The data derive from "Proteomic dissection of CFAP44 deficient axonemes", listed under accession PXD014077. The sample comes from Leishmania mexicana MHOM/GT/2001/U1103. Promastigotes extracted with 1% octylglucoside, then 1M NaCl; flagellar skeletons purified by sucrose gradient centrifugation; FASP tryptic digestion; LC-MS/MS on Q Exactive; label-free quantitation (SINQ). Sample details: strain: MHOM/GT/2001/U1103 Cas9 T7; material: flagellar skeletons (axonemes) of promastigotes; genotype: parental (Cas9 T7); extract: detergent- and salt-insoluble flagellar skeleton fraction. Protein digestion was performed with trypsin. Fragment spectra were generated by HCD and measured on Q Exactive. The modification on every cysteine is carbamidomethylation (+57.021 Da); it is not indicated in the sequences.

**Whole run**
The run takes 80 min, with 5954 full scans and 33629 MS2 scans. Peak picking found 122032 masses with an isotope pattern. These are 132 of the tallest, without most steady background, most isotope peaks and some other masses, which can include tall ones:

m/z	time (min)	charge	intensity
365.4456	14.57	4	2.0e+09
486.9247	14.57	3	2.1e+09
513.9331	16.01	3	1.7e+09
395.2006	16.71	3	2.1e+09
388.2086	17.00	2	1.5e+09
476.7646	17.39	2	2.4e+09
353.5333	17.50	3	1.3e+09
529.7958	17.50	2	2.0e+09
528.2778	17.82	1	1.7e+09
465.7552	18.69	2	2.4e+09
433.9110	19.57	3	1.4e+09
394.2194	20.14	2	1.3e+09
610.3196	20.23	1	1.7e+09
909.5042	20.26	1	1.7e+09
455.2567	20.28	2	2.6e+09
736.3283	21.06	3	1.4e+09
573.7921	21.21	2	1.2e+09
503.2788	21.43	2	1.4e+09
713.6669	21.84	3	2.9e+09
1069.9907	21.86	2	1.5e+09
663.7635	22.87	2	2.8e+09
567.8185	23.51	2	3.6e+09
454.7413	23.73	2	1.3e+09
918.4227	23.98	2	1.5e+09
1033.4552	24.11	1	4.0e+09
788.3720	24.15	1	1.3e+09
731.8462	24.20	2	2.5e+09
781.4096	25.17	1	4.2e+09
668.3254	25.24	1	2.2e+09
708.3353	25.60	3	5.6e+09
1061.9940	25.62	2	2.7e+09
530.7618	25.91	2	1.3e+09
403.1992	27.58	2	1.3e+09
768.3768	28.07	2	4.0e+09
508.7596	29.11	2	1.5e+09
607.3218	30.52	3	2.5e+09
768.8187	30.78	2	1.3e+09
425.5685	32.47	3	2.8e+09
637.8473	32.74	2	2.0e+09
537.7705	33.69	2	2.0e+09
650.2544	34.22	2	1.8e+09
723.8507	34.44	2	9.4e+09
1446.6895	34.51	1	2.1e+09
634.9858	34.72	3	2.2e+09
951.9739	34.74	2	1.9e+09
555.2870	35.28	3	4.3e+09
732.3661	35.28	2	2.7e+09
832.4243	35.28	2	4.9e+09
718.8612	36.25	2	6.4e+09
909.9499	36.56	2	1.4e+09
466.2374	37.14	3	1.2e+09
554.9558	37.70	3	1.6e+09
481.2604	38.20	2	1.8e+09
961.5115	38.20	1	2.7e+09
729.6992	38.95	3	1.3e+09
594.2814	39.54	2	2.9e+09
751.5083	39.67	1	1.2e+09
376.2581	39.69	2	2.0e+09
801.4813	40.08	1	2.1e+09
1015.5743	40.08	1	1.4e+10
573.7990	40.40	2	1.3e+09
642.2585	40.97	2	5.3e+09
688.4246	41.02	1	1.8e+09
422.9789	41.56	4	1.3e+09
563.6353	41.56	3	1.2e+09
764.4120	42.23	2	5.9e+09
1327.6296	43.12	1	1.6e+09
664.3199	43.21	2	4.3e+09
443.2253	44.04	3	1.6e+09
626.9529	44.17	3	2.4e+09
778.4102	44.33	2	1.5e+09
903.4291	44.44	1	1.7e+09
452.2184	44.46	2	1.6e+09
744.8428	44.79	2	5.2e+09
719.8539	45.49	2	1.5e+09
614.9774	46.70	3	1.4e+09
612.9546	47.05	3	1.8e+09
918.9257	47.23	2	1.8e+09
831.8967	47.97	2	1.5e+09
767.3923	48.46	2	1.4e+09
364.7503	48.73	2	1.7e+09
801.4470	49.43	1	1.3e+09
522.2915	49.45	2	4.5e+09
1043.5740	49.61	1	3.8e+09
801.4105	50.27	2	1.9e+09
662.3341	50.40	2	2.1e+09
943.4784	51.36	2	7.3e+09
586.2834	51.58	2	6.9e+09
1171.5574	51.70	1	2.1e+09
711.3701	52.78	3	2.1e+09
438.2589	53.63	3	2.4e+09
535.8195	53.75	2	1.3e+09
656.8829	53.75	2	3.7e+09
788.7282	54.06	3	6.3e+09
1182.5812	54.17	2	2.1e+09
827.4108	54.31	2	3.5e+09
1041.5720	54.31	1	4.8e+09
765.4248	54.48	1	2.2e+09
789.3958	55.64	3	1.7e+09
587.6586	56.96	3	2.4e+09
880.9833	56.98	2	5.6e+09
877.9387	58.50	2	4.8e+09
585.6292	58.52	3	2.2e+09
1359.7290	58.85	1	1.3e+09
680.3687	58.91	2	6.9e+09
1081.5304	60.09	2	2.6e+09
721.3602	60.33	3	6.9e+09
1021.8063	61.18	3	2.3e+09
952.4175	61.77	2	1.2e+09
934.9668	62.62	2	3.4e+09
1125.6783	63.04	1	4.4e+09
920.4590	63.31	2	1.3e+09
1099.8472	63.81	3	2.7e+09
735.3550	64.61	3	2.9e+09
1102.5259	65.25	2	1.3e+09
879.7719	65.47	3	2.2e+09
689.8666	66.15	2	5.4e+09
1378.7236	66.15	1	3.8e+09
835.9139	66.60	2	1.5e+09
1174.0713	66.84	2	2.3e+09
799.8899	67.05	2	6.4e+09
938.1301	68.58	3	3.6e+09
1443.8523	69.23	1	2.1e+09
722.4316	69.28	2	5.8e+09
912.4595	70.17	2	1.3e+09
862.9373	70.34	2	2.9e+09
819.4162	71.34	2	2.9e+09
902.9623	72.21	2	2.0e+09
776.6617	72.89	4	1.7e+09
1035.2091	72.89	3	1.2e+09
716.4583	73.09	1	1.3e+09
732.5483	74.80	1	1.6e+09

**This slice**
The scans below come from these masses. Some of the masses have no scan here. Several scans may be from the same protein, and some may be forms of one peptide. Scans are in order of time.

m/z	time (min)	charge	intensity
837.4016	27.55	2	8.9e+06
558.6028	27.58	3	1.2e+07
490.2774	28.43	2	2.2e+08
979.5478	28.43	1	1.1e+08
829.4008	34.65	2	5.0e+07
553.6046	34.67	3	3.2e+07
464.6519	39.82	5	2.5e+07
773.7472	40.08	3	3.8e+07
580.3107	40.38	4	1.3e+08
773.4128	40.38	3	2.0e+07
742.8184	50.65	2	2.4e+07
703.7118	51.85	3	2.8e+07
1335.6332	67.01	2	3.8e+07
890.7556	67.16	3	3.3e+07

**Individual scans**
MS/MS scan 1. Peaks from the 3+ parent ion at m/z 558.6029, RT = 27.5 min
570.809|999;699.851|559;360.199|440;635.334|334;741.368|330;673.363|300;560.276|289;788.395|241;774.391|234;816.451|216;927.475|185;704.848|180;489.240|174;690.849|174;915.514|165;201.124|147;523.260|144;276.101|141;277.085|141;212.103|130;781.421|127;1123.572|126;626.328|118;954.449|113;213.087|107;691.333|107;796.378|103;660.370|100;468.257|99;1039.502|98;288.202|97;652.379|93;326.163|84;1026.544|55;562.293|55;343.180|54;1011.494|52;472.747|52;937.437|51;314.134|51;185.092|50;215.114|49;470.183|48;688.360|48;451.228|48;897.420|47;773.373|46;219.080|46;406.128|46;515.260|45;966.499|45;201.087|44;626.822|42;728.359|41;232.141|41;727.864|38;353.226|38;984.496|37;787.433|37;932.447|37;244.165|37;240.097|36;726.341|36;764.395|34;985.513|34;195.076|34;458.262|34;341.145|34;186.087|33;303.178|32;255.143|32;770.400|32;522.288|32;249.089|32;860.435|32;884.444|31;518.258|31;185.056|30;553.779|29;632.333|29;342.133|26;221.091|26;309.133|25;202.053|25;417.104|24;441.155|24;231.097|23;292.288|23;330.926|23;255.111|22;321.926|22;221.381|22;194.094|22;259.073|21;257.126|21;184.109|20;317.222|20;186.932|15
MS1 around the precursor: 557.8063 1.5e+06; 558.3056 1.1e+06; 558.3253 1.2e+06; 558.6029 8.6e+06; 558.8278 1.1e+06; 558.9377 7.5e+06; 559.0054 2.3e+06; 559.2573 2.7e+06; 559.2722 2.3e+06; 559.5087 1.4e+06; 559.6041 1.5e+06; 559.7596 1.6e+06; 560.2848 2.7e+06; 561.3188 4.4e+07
Likeliest peptide: GAM[Oxidation]EEPVRDLAEQGR
Est. probability: 99%
From: STOP axonemal protein (LMXM_24_1980, E9AX44)
Matched peaks: 186.087 = int QG; 201.087 = int AE; 212.103 = b3-CH4SO; 215.114 = y2-NH3; 219.080 = int AM[Oxidation]; 232.141 = y2; 249.089 = int M[Oxidation]E-CO; 259.073 = int M[Oxidation]E-H2O; 276.101 = b3; 277.085 = int M[Oxidation]E; 341.145 = b4-CH4SO; 360.199 = y3; 406.128 = int M[Oxidation]EE; 468.257 = int PVRD; 472.747 = y8^2; 489.240 = y4; 522.288 = y9^2; 560.276 = y5; 562.293 = y10-NH3^2; 570.809 = y10^2; 626.328 = y11-H2O^2; 626.822 = y11-NH3^2; 635.334 = y11^2; 652.379 = int PVRDLA; 673.363 = y6; 690.849 = y12-H2O^2; 691.333 = y12-NH3^2; 699.851 = y12^2; 741.368 = y13-CH4SO^2; 773.373 = y13^2; 788.395 = y7; 927.475 = y8-NH3; 937.437 = b9-CH4SO; 1026.544 = y9-NH3; 1123.572 = y10-NH3

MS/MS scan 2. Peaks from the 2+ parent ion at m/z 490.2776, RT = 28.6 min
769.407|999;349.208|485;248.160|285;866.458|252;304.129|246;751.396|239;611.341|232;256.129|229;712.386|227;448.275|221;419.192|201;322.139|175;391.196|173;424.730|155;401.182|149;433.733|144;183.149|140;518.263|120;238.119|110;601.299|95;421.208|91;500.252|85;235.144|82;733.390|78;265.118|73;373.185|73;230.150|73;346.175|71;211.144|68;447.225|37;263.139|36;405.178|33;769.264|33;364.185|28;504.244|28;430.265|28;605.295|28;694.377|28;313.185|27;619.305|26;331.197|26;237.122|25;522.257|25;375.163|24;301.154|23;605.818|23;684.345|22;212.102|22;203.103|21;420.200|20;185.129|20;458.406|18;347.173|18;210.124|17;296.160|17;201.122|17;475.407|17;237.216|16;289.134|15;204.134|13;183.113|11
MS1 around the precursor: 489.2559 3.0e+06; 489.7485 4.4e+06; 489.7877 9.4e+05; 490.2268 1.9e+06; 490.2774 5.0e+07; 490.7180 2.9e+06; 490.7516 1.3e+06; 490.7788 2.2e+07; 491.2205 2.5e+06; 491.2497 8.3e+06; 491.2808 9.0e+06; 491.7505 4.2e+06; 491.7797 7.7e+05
Likeliest peptide: LPGTYVTTK
Est. probability: 99%
From: STOP axonemal protein (LMXM_24_1980, E9AX44)
Matched peaks: 183.113 = int VT-H2O; 183.149 = a2; 201.122 = int VT; 203.103 = int TT; 211.144 = b2; 230.150 = y2-H2O; 235.144 = int YV-CO; 237.122 = int TY-CO; 238.119 = int PGT-H2O; 248.160 = y2; 256.129 = int PGT; 263.139 = int YV; 265.118 = int TY; 304.129 = int GTY-H2O; 322.139 = int GTY; 331.197 = y3-H2O; 346.175 = int TYV-H2O; 349.208 = y3; 364.185 = int TYV; 419.192 = int PGTY; 421.208 = int GTYV; 424.730 = y8-H2O^2; 430.265 = y4-H2O; 433.733 = y8^2; 448.275 = y4; 518.263 = int PGTYV; 611.341 = y5; 619.305 = int PGTYVT; 694.377 = y6-H2O; 712.386 = y6; 751.396 = y7-H2O; 769.407 = y7; 866.458 = y8

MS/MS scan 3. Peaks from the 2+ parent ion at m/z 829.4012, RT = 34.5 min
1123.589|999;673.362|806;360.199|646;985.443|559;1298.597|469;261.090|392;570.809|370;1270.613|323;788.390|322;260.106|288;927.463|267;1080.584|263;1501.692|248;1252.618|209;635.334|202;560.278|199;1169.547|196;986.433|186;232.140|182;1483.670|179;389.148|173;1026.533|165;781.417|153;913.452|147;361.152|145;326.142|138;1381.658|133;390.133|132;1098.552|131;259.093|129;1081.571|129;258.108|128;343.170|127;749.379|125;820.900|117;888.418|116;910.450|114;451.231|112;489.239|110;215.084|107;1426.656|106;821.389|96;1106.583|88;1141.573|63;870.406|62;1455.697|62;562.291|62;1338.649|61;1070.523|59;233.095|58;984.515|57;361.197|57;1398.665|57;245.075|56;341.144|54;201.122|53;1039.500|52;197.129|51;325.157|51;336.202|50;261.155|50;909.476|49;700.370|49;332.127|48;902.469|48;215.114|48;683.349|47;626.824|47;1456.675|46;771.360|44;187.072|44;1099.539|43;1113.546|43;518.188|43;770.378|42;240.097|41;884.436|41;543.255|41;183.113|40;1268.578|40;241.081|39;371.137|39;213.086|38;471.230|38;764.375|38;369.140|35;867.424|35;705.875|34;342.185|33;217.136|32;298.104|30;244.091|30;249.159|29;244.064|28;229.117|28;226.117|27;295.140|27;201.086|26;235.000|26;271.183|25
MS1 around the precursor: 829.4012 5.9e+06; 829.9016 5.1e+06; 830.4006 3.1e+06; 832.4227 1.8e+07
Relative to scan 1, the neutral mass is about 16.00 Da lighter. Recurring here: scan 1's y2, y3, y4, y5, y6, y7, y10^2 and y11^2. Shifted by that mass: scan 1's b3 to 260.106.
Likeliest peptide: GAMEEPVRDLAEQGR
Est. probability: 99%
From: STOP axonemal protein (LMXM_24_1980, E9AX44)
Matched peaks: 197.129 = int PV; 201.086 = int AE; 201.122 = int DL-CO; 215.114 = y2-NH3; 229.117 = int DL; 232.140 = y2; 233.095 = int ME-CO; 240.097 = int EQ-H2O; 241.081 = int EE-H2O; 258.108 = int EQ; 259.093 = int EE; 260.106 = b3; 261.090 = int ME; 332.127 = int AME; 343.170 = y3-NH3; 360.199 = y3; 361.152 = a4; 371.137 = b4-H2O; 389.148 = b4; 390.133 = int MEE; 471.230 = y4-H2O; 489.239 = y4; 518.188 = b5; 543.255 = y5-NH3; 560.278 = y5; 562.291 = y10-NH3^2; 570.809 = y10^2; 626.824 = y11-NH3^2; 635.334 = y11^2; 673.362 = y6; 770.378 = y7-H2O; 771.360 = y7-NH3; 788.390 = y7; 820.900 = precursor-NH3^2; 870.406 = b8; 927.463 = y8-NH3; 985.443 = b9; 1026.533 = y9-NH3; 1123.589 = y10-NH3; 1169.547 = b11; 1252.618 = y11-NH3; 1270.613 = a12; 1298.597 = b12; 1381.658 = y12-NH3; 1398.665 = a13; 1426.656 = b13; 1483.670 = b14

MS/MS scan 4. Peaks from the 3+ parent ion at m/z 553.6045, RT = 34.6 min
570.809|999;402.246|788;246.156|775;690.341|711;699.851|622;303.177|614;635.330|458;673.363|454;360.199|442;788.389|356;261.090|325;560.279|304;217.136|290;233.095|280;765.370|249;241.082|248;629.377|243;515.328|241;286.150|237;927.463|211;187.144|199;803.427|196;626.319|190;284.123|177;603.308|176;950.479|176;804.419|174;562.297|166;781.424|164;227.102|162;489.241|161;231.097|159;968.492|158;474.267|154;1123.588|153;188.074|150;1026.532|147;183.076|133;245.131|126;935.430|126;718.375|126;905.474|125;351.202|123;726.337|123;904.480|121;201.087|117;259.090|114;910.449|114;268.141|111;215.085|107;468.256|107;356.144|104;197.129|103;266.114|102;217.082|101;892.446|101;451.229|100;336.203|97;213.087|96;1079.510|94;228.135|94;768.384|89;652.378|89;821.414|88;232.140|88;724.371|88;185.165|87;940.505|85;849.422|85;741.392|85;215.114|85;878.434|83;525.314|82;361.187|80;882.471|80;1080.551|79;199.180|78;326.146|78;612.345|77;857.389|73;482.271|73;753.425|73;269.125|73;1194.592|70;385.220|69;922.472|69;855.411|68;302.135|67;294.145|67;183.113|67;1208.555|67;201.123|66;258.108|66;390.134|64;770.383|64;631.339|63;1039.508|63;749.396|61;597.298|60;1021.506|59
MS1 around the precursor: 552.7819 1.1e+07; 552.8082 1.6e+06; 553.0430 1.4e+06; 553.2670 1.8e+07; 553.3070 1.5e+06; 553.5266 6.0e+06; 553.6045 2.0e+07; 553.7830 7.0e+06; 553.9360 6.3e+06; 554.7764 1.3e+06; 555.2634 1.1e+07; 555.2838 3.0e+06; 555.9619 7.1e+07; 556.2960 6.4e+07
Likeliest peptide: GAMEEPVRDLAEQGR selected as M+1
Est. probability: 99%
From: STOP axonemal protein (LMXM_24_1980, E9AX44)
Matched peaks: 215.114 = y2-NH3; 232.140 = y2; 356.144 = int EEP; 360.199 = y3; 385.220 = int RDL; 390.134 = int MEE; 468.256 = int PVRD; 482.271 = int EPVR; 489.241 = y4; 560.279 = y5; 562.297 = y10-NH3^2; 570.809 = y10^2; 626.319 = y11-H2O^2; 635.330 = y11^2; 652.378 = int PVRDLA; 673.363 = y6; 699.851 = y12^2; 765.370 = y13^2; 770.383 = y7-H2O; 788.389 = y7; 927.463 = y8-NH3; 1026.532 = y9-NH3; 1123.588 = y10-NH3

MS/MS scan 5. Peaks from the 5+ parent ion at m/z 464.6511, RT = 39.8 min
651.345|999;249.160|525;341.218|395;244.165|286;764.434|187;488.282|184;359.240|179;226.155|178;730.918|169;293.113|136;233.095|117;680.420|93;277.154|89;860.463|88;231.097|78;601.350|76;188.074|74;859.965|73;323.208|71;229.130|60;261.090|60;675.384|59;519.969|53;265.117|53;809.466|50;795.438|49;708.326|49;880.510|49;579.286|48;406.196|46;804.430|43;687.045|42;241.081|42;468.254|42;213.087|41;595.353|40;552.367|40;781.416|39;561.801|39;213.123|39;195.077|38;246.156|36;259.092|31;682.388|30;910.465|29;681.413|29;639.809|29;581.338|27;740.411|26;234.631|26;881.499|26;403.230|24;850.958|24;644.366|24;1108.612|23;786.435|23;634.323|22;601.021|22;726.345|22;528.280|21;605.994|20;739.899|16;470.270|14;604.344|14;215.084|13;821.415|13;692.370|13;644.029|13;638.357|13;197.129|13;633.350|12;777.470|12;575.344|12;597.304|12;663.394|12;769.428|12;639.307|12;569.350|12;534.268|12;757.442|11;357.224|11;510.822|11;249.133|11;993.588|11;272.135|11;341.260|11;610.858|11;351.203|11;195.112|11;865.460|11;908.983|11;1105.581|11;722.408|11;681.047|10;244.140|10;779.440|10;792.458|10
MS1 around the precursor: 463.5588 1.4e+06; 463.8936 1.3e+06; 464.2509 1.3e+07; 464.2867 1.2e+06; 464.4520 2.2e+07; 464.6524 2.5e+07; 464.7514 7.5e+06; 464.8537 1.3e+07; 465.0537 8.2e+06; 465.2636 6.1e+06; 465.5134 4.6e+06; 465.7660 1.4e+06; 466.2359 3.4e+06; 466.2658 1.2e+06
Likeliest peptide: GAMEEPVRDLAEQGRLPKPPK selected as M+1
Est. probability: 85%
From: STOP axonemal protein (LMXM_24_1980, E9AX44)
Matched peaks: 226.155 = y2-H2O; 244.165 = y2; 323.208 = y3-H2O; 341.218 = y3; 510.822 = y9^2; 575.344 = y10^2; 601.021 = y16^3; 601.350 = y16^3+i; 610.858 = y11^2; 644.029 = y17^3; 644.366 = y17^3+i; 687.045 = y18^3; 692.370 = b19^3

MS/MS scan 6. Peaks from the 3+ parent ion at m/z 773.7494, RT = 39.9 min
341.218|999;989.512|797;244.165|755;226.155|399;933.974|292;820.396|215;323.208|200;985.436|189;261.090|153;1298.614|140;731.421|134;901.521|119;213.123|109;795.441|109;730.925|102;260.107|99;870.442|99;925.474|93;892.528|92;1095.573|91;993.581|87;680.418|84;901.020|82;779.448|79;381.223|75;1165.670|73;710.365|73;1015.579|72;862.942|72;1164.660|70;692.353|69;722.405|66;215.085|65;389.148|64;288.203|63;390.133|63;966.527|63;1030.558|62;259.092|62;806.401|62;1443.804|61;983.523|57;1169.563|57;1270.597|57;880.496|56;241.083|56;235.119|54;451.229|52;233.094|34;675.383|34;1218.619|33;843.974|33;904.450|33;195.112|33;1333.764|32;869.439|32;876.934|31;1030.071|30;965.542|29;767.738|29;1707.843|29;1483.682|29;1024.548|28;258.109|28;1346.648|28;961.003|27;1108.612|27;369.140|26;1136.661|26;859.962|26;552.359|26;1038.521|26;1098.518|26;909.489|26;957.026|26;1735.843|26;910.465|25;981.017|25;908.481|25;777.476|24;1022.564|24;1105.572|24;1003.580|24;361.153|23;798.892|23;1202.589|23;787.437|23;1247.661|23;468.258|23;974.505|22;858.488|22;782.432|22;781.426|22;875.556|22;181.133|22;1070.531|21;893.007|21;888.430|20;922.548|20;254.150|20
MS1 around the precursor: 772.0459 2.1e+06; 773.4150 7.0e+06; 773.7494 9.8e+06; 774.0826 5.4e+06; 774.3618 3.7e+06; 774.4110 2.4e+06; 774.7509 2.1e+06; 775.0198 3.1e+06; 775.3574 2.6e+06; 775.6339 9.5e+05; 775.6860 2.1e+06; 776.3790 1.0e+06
Likeliest peptide: GAMEEPVRDLAEQGRLPKPPK selected as M+1
Est. probability: 99%
From: STOP axonemal protein (LMXM_24_1980, E9AX44)
Matched peaks: 195.112 = int PP; 226.155 = y2-H2O; 233.094 = int ME-CO; 241.083 = int EE-H2O; 244.165 = y2; 258.109 = int EQ; 259.092 = int EE; 260.107 = b3; 261.090 = int ME; 323.208 = y3-H2O; 341.218 = y3; 361.153 = a4; 389.148 = b4; 390.133 = int MEE; 468.258 = int PVRD; 767.738 = precursor-NH3^3; 820.396 = b15^2; 843.974 = y15-NH3^2; 875.556 = y8-NH3; 876.934 = b16^2; 892.528 = y16-NH3^2; 901.020 = y16^2; 901.521 = y16^2+i; 925.474 = b17^2; 957.026 = y17-NH3^2; 965.542 = y17^2; 981.017 = b18-NH3^2; 985.436 = b9; 989.512 = b18^2; 1030.071 = y18^2; 1070.531 = a10; 1095.573 = y19^2; 1098.518 = b10; 1169.563 = b11; 1298.614 = b12; 1483.682 = b14; 1735.843 = b16-NH3

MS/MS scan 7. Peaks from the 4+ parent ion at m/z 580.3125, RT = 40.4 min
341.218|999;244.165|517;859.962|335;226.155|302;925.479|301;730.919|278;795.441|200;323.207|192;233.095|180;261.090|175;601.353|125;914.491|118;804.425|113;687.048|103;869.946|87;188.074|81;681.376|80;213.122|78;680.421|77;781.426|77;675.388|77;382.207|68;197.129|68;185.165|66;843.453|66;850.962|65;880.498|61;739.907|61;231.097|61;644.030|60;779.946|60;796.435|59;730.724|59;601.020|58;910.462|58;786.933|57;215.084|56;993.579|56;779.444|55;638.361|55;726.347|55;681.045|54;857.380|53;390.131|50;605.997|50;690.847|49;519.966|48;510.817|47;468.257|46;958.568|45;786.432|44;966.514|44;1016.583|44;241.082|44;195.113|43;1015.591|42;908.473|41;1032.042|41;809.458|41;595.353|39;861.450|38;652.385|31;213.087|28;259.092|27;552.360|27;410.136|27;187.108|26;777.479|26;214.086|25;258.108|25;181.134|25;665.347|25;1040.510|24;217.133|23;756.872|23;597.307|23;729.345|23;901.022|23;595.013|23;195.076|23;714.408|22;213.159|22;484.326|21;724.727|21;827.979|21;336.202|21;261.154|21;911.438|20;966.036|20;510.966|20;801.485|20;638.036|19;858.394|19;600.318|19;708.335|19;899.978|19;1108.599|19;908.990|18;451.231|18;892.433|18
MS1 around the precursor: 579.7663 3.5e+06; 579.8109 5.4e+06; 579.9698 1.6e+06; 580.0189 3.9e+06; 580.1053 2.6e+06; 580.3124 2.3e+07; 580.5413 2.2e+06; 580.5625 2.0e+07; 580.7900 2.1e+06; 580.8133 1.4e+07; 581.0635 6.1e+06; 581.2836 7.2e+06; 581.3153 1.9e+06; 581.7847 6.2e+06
Likeliest peptide: GAMEEPVRDLAEQGRLPKPPK
Est. probability: 90%
From: STOP axonemal protein (LMXM_24_1980, E9AX44)
Matched peaks: 226.155 = y2-H2O; 244.165 = y2; 323.207 = y3-H2O; 341.218 = y3; 390.131 = int MEE; 468.257 = int PVRD; 510.817 = y9^2; 601.020 = y16^3; 601.353 = y16^3+i; 644.030 = y17^3; 687.048 = y18^3; 730.724 = y19^3; 901.022 = y16^2; 925.479 = b17^2

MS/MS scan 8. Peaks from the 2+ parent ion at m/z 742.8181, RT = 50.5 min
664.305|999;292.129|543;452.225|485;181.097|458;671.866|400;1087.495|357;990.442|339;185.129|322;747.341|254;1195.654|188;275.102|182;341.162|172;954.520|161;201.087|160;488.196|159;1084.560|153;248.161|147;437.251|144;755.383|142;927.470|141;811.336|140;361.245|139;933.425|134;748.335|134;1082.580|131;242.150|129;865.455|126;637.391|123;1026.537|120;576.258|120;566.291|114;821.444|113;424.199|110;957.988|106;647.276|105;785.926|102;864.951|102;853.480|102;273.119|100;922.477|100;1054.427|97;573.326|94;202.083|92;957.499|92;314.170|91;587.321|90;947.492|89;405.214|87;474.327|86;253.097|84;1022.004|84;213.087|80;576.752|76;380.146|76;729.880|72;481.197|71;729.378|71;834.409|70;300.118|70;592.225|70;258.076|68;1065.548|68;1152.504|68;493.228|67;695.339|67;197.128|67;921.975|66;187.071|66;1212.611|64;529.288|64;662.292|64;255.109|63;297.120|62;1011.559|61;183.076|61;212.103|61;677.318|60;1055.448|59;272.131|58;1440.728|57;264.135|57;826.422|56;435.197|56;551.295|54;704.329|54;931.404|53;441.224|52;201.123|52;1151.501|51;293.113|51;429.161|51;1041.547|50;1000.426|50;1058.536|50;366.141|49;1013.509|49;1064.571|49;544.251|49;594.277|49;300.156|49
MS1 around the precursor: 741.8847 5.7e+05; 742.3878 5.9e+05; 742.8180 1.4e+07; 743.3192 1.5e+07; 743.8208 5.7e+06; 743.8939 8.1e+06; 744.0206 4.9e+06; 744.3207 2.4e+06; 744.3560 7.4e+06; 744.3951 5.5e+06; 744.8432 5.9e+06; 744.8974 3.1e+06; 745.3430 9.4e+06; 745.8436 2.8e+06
Likeliest peptide: ADFPGWM[Oxidation]PDYNR
Est. probability: 99%
From: STOP axonemal protein (LMXM_24_1980, E9AX44)
Matched peaks: 187.071 = b2; 272.131 = y2-NH3; 435.197 = y3-NH3; 452.225 = y3; 544.251 = y9-CH4SO^2; 576.258 = y9^2; 647.276 = y5-NH3; 664.305 = y5; 747.341 = y6-CH4SO; 811.336 = y6; 933.425 = y7-CH4SO; 990.442 = y8-CH4SO; 1054.427 = y8; 1087.495 = y9-CH4SO; 1151.501 = y9; 1152.504 = y9+i

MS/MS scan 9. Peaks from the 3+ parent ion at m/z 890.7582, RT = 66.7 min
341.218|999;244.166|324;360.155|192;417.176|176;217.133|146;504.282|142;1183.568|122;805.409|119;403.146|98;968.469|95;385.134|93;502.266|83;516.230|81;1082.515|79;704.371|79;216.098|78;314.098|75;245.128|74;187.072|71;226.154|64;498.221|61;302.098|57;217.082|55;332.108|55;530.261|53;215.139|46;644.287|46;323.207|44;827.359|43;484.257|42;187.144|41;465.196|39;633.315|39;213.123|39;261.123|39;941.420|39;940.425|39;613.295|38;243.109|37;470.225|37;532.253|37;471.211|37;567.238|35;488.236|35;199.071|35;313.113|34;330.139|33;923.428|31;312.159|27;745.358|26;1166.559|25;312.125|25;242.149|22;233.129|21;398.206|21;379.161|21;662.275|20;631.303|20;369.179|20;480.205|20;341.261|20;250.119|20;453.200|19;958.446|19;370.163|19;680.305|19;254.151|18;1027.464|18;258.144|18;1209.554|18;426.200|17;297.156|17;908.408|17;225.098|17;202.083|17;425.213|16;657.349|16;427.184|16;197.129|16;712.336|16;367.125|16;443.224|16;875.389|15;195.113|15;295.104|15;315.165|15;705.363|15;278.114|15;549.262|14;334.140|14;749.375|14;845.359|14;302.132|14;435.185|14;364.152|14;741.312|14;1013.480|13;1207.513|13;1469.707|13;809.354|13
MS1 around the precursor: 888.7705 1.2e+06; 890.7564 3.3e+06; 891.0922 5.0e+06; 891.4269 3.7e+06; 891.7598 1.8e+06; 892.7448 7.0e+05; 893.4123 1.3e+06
Likeliest peptide: ADDTLQNSLPFDGITNYTAEYPPK
Est. probability: 99%
From: STOP axonemal protein (LMXM_24_1980, E9AX44)
Matched peaks: 187.072 = b2; 187.144 = int TL-CO; 195.113 = int PP; 197.129 = int TL-H2O; 199.071 = int DT-H2O; 202.083 = int NS; 215.139 = int TL; 216.098 = int TN; 217.082 = int DT; 217.133 = int PF-CO; 226.154 = y2-H2O; 233.129 = int YP-CO; 242.149 = int LQ; 243.109 = int QN; 244.166 = y2; 245.128 = int PF; 250.119 = int NY-CO; 261.123 = int YP; 278.114 = int NY; 297.156 = int NSL-H2O; 302.098 = b3; 302.132 = int TAE; 314.098 = int DDT-H2O; 315.165 = int NSL; 323.207 = y3-H2O; 330.139 = int QNS; 332.108 = int DDT; 341.218 = y3; 360.155 = int PFD; 364.152 = int AEY; 379.161 = int TNY; 385.134 = b4-H2O; 403.146 = b4; 417.176 = int PFDG; 443.224 = int LQNS; 465.196 = int YTAE; 488.236 = a5; 498.221 = b5-H2O; 504.282 = y4; 516.230 = b5; 530.261 = int PFDGI; 644.287 = b6; 805.409 = y7; 827.359 = b8-H2O; 845.359 = b8; 941.420 = b9-NH3; 958.446 = b9; 968.469 = y8; 1082.515 = y9; 1183.568 = y10

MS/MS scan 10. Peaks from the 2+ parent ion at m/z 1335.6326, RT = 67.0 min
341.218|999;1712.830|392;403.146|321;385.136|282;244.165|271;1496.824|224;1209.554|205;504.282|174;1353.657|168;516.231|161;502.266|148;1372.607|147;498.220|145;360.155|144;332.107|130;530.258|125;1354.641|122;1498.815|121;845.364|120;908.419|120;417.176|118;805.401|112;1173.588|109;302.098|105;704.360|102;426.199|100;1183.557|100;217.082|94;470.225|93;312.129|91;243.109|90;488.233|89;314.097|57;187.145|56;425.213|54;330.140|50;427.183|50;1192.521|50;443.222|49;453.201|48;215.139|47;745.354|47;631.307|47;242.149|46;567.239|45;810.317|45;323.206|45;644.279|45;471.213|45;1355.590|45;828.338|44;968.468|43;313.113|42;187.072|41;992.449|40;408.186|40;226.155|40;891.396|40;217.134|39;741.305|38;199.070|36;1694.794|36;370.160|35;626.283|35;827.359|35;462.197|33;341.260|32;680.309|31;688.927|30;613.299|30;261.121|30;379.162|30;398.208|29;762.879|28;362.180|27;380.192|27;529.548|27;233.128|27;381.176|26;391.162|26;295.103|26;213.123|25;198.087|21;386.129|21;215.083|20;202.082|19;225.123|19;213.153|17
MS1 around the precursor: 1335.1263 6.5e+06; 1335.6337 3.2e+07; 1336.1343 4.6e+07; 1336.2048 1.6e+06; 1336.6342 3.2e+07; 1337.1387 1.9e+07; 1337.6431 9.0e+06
The same neutral mass as scan 9, in a different charge state and at about the same time. Recurring here: scan 9's b6, b8, y2, y3, y4, y7, y8 and y10.
Likeliest peptide: ADDTLQNSLPFDGITNYTAEYPPK
Est. probability: 99%
From: STOP axonemal protein (LMXM_24_1980, E9AX44)
Matched peaks: 187.072 = b2; 187.145 = int TL-CO; 199.070 = int DT-H2O; 202.082 = int NS; 215.139 = int TL; 217.082 = int DT; 226.155 = y2-H2O; 242.149 = int LQ; 243.109 = int QN; 244.165 = y2; 302.098 = b3; 312.129 = int QNS-H2O; 314.097 = int DDT-H2O; 323.206 = y3-H2O; 330.140 = int QNS; 332.107 = int DDT; 341.218 = y3; 360.155 = int PFD; 379.162 = int TNY; 385.136 = b4-H2O; 403.146 = b4; 417.176 = int PFDG; 443.222 = int LQNS; 488.233 = a5; 498.220 = b5-H2O; 504.282 = y4; 516.231 = b5; 530.258 = int PFDGI; 626.283 = b6-H2O; 631.307 = int PFDGIT; 644.279 = b6; 704.360 = y6; 741.305 = b7-NH3; 805.401 = y7; 827.359 = b8-H2O; 828.338 = b8-NH3; 845.364 = b8; 968.468 = y8; 1183.557 = y10; 1353.657 = y12; 1694.794 = y15-H2O; 1712.830 = y15

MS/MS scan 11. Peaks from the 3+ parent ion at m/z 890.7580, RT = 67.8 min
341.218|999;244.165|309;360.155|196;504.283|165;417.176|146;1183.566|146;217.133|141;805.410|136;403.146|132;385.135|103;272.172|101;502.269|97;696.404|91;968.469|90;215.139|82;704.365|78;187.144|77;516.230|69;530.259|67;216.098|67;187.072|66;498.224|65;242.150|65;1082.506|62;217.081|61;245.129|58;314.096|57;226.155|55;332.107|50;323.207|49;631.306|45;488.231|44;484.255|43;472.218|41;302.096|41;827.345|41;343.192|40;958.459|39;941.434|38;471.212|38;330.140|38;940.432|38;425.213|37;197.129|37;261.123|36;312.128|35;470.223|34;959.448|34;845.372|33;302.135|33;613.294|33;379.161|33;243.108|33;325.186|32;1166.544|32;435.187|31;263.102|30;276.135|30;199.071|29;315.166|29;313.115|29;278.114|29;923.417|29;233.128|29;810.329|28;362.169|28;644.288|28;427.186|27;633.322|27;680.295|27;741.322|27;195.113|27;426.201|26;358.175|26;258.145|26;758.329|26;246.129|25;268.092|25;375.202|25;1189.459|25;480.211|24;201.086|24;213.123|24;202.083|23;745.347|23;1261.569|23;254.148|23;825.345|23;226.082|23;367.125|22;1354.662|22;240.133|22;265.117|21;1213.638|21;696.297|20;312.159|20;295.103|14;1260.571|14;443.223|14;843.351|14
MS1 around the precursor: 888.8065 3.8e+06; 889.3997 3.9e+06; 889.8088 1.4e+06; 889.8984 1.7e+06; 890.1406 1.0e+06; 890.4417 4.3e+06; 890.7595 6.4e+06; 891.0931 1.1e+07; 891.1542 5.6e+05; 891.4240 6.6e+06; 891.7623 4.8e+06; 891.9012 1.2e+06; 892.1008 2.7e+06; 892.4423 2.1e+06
The same precursor as scan 9. Recurring here: scan 9's b9, y2, y3, y4, y7, y8, y9 and y10.
Likeliest peptide: ADDTLQNSLPFDGITNYTAEYPPK
Est. probability: 99%
From: STOP axonemal protein (LMXM_24_1980, E9AX44)
Matched peaks: 187.072 = b2; 187.144 = int TL-CO; 195.113 = int PP; 197.129 = int TL-H2O; 199.071 = int DT-H2O; 201.086 = int AE; 202.083 = int NS; 215.139 = int TL; 216.098 = int TN; 217.081 = int DT; 217.133 = int PF-CO; 226.155 = y2-H2O; 233.128 = int YP-CO; 242.150 = int LQ; 243.108 = int QN; 244.165 = y2; 245.129 = int PF; 261.123 = int YP; 263.102 = int FD; 265.117 = int YT; 278.114 = int NY; 302.096 = b3; 302.135 = int TAE; 312.128 = int QNS-H2O; 314.096 = int DDT-H2O; 315.166 = int NSL; 323.207 = y3-H2O; 330.140 = int QNS; 332.107 = int DDT; 341.218 = y3; 358.175 = int YPP; 360.155 = int PFD; 379.161 = int TNY; 385.135 = b4-H2O; 403.146 = b4; 417.176 = int PFDG; 443.223 = int LQNS; 480.211 = int TNYT; 498.224 = b5-H2O; 504.283 = y4; 516.230 = b5; 530.259 = int PFDGI; 631.306 = int PFDGIT; 633.322 = y5; 644.288 = b6; 704.365 = y6; 758.329 = b7; 805.410 = y7; 827.345 = b8-H2O; 845.372 = b8; 940.432 = b9-H2O; 941.434 = b9-NH3; 958.459 = b9; 968.469 = y8; 1082.506 = y9; 1166.544 = y10-NH3; 1183.566 = y10

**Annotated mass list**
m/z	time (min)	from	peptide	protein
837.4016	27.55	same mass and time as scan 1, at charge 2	GAM[Oxidation]EEPVRDLAEQGR	STOP axonemal protein (E9AX44)
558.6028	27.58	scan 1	GAM[Oxidation]EEPVRDLAEQGR	STOP axonemal protein (E9AX44)
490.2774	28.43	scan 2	LPGTYVTTK	STOP axonemal protein (E9AX44)
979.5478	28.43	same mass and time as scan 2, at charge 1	LPGTYVTTK	STOP axonemal protein (E9AX44)
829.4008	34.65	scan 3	GAMEEPVRDLAEQGR	STOP axonemal protein (E9AX44)
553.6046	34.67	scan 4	GAMEEPVRDLAEQGR selected as M+1	STOP axonemal protein (E9AX44)
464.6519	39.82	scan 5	GAMEEPVRDLAEQGRLPKPPK selected as M+1	STOP axonemal protein (E9AX44)
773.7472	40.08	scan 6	GAMEEPVRDLAEQGRLPKPPK selected as M+1	STOP axonemal protein (E9AX44)
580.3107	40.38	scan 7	GAMEEPVRDLAEQGRLPKPPK	STOP axonemal protein (E9AX44)
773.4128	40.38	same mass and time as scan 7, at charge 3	GAMEEPVRDLAEQGRLPKPPK	STOP axonemal protein (E9AX44)
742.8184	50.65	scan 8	ADFPGWM[Oxidation]PDYNR	STOP axonemal protein (E9AX44)
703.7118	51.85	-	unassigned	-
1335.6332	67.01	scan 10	ADDTLQNSLPFDGITNYTAEYPPK	STOP axonemal protein (E9AX44)
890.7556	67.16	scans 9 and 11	ADDTLQNSLPFDGITNYTAEYPPK	STOP axonemal protein (E9AX44)

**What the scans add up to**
- Scans 1, 2, 3, 4, 5, 6, 7, 8, 9, 10 and 11: 5 peptides of STOP axonemal protein (LMXM_24_1980, E9AX44). These scans cover residues 116-127, 138-167 and 171-194 of its 266 residues.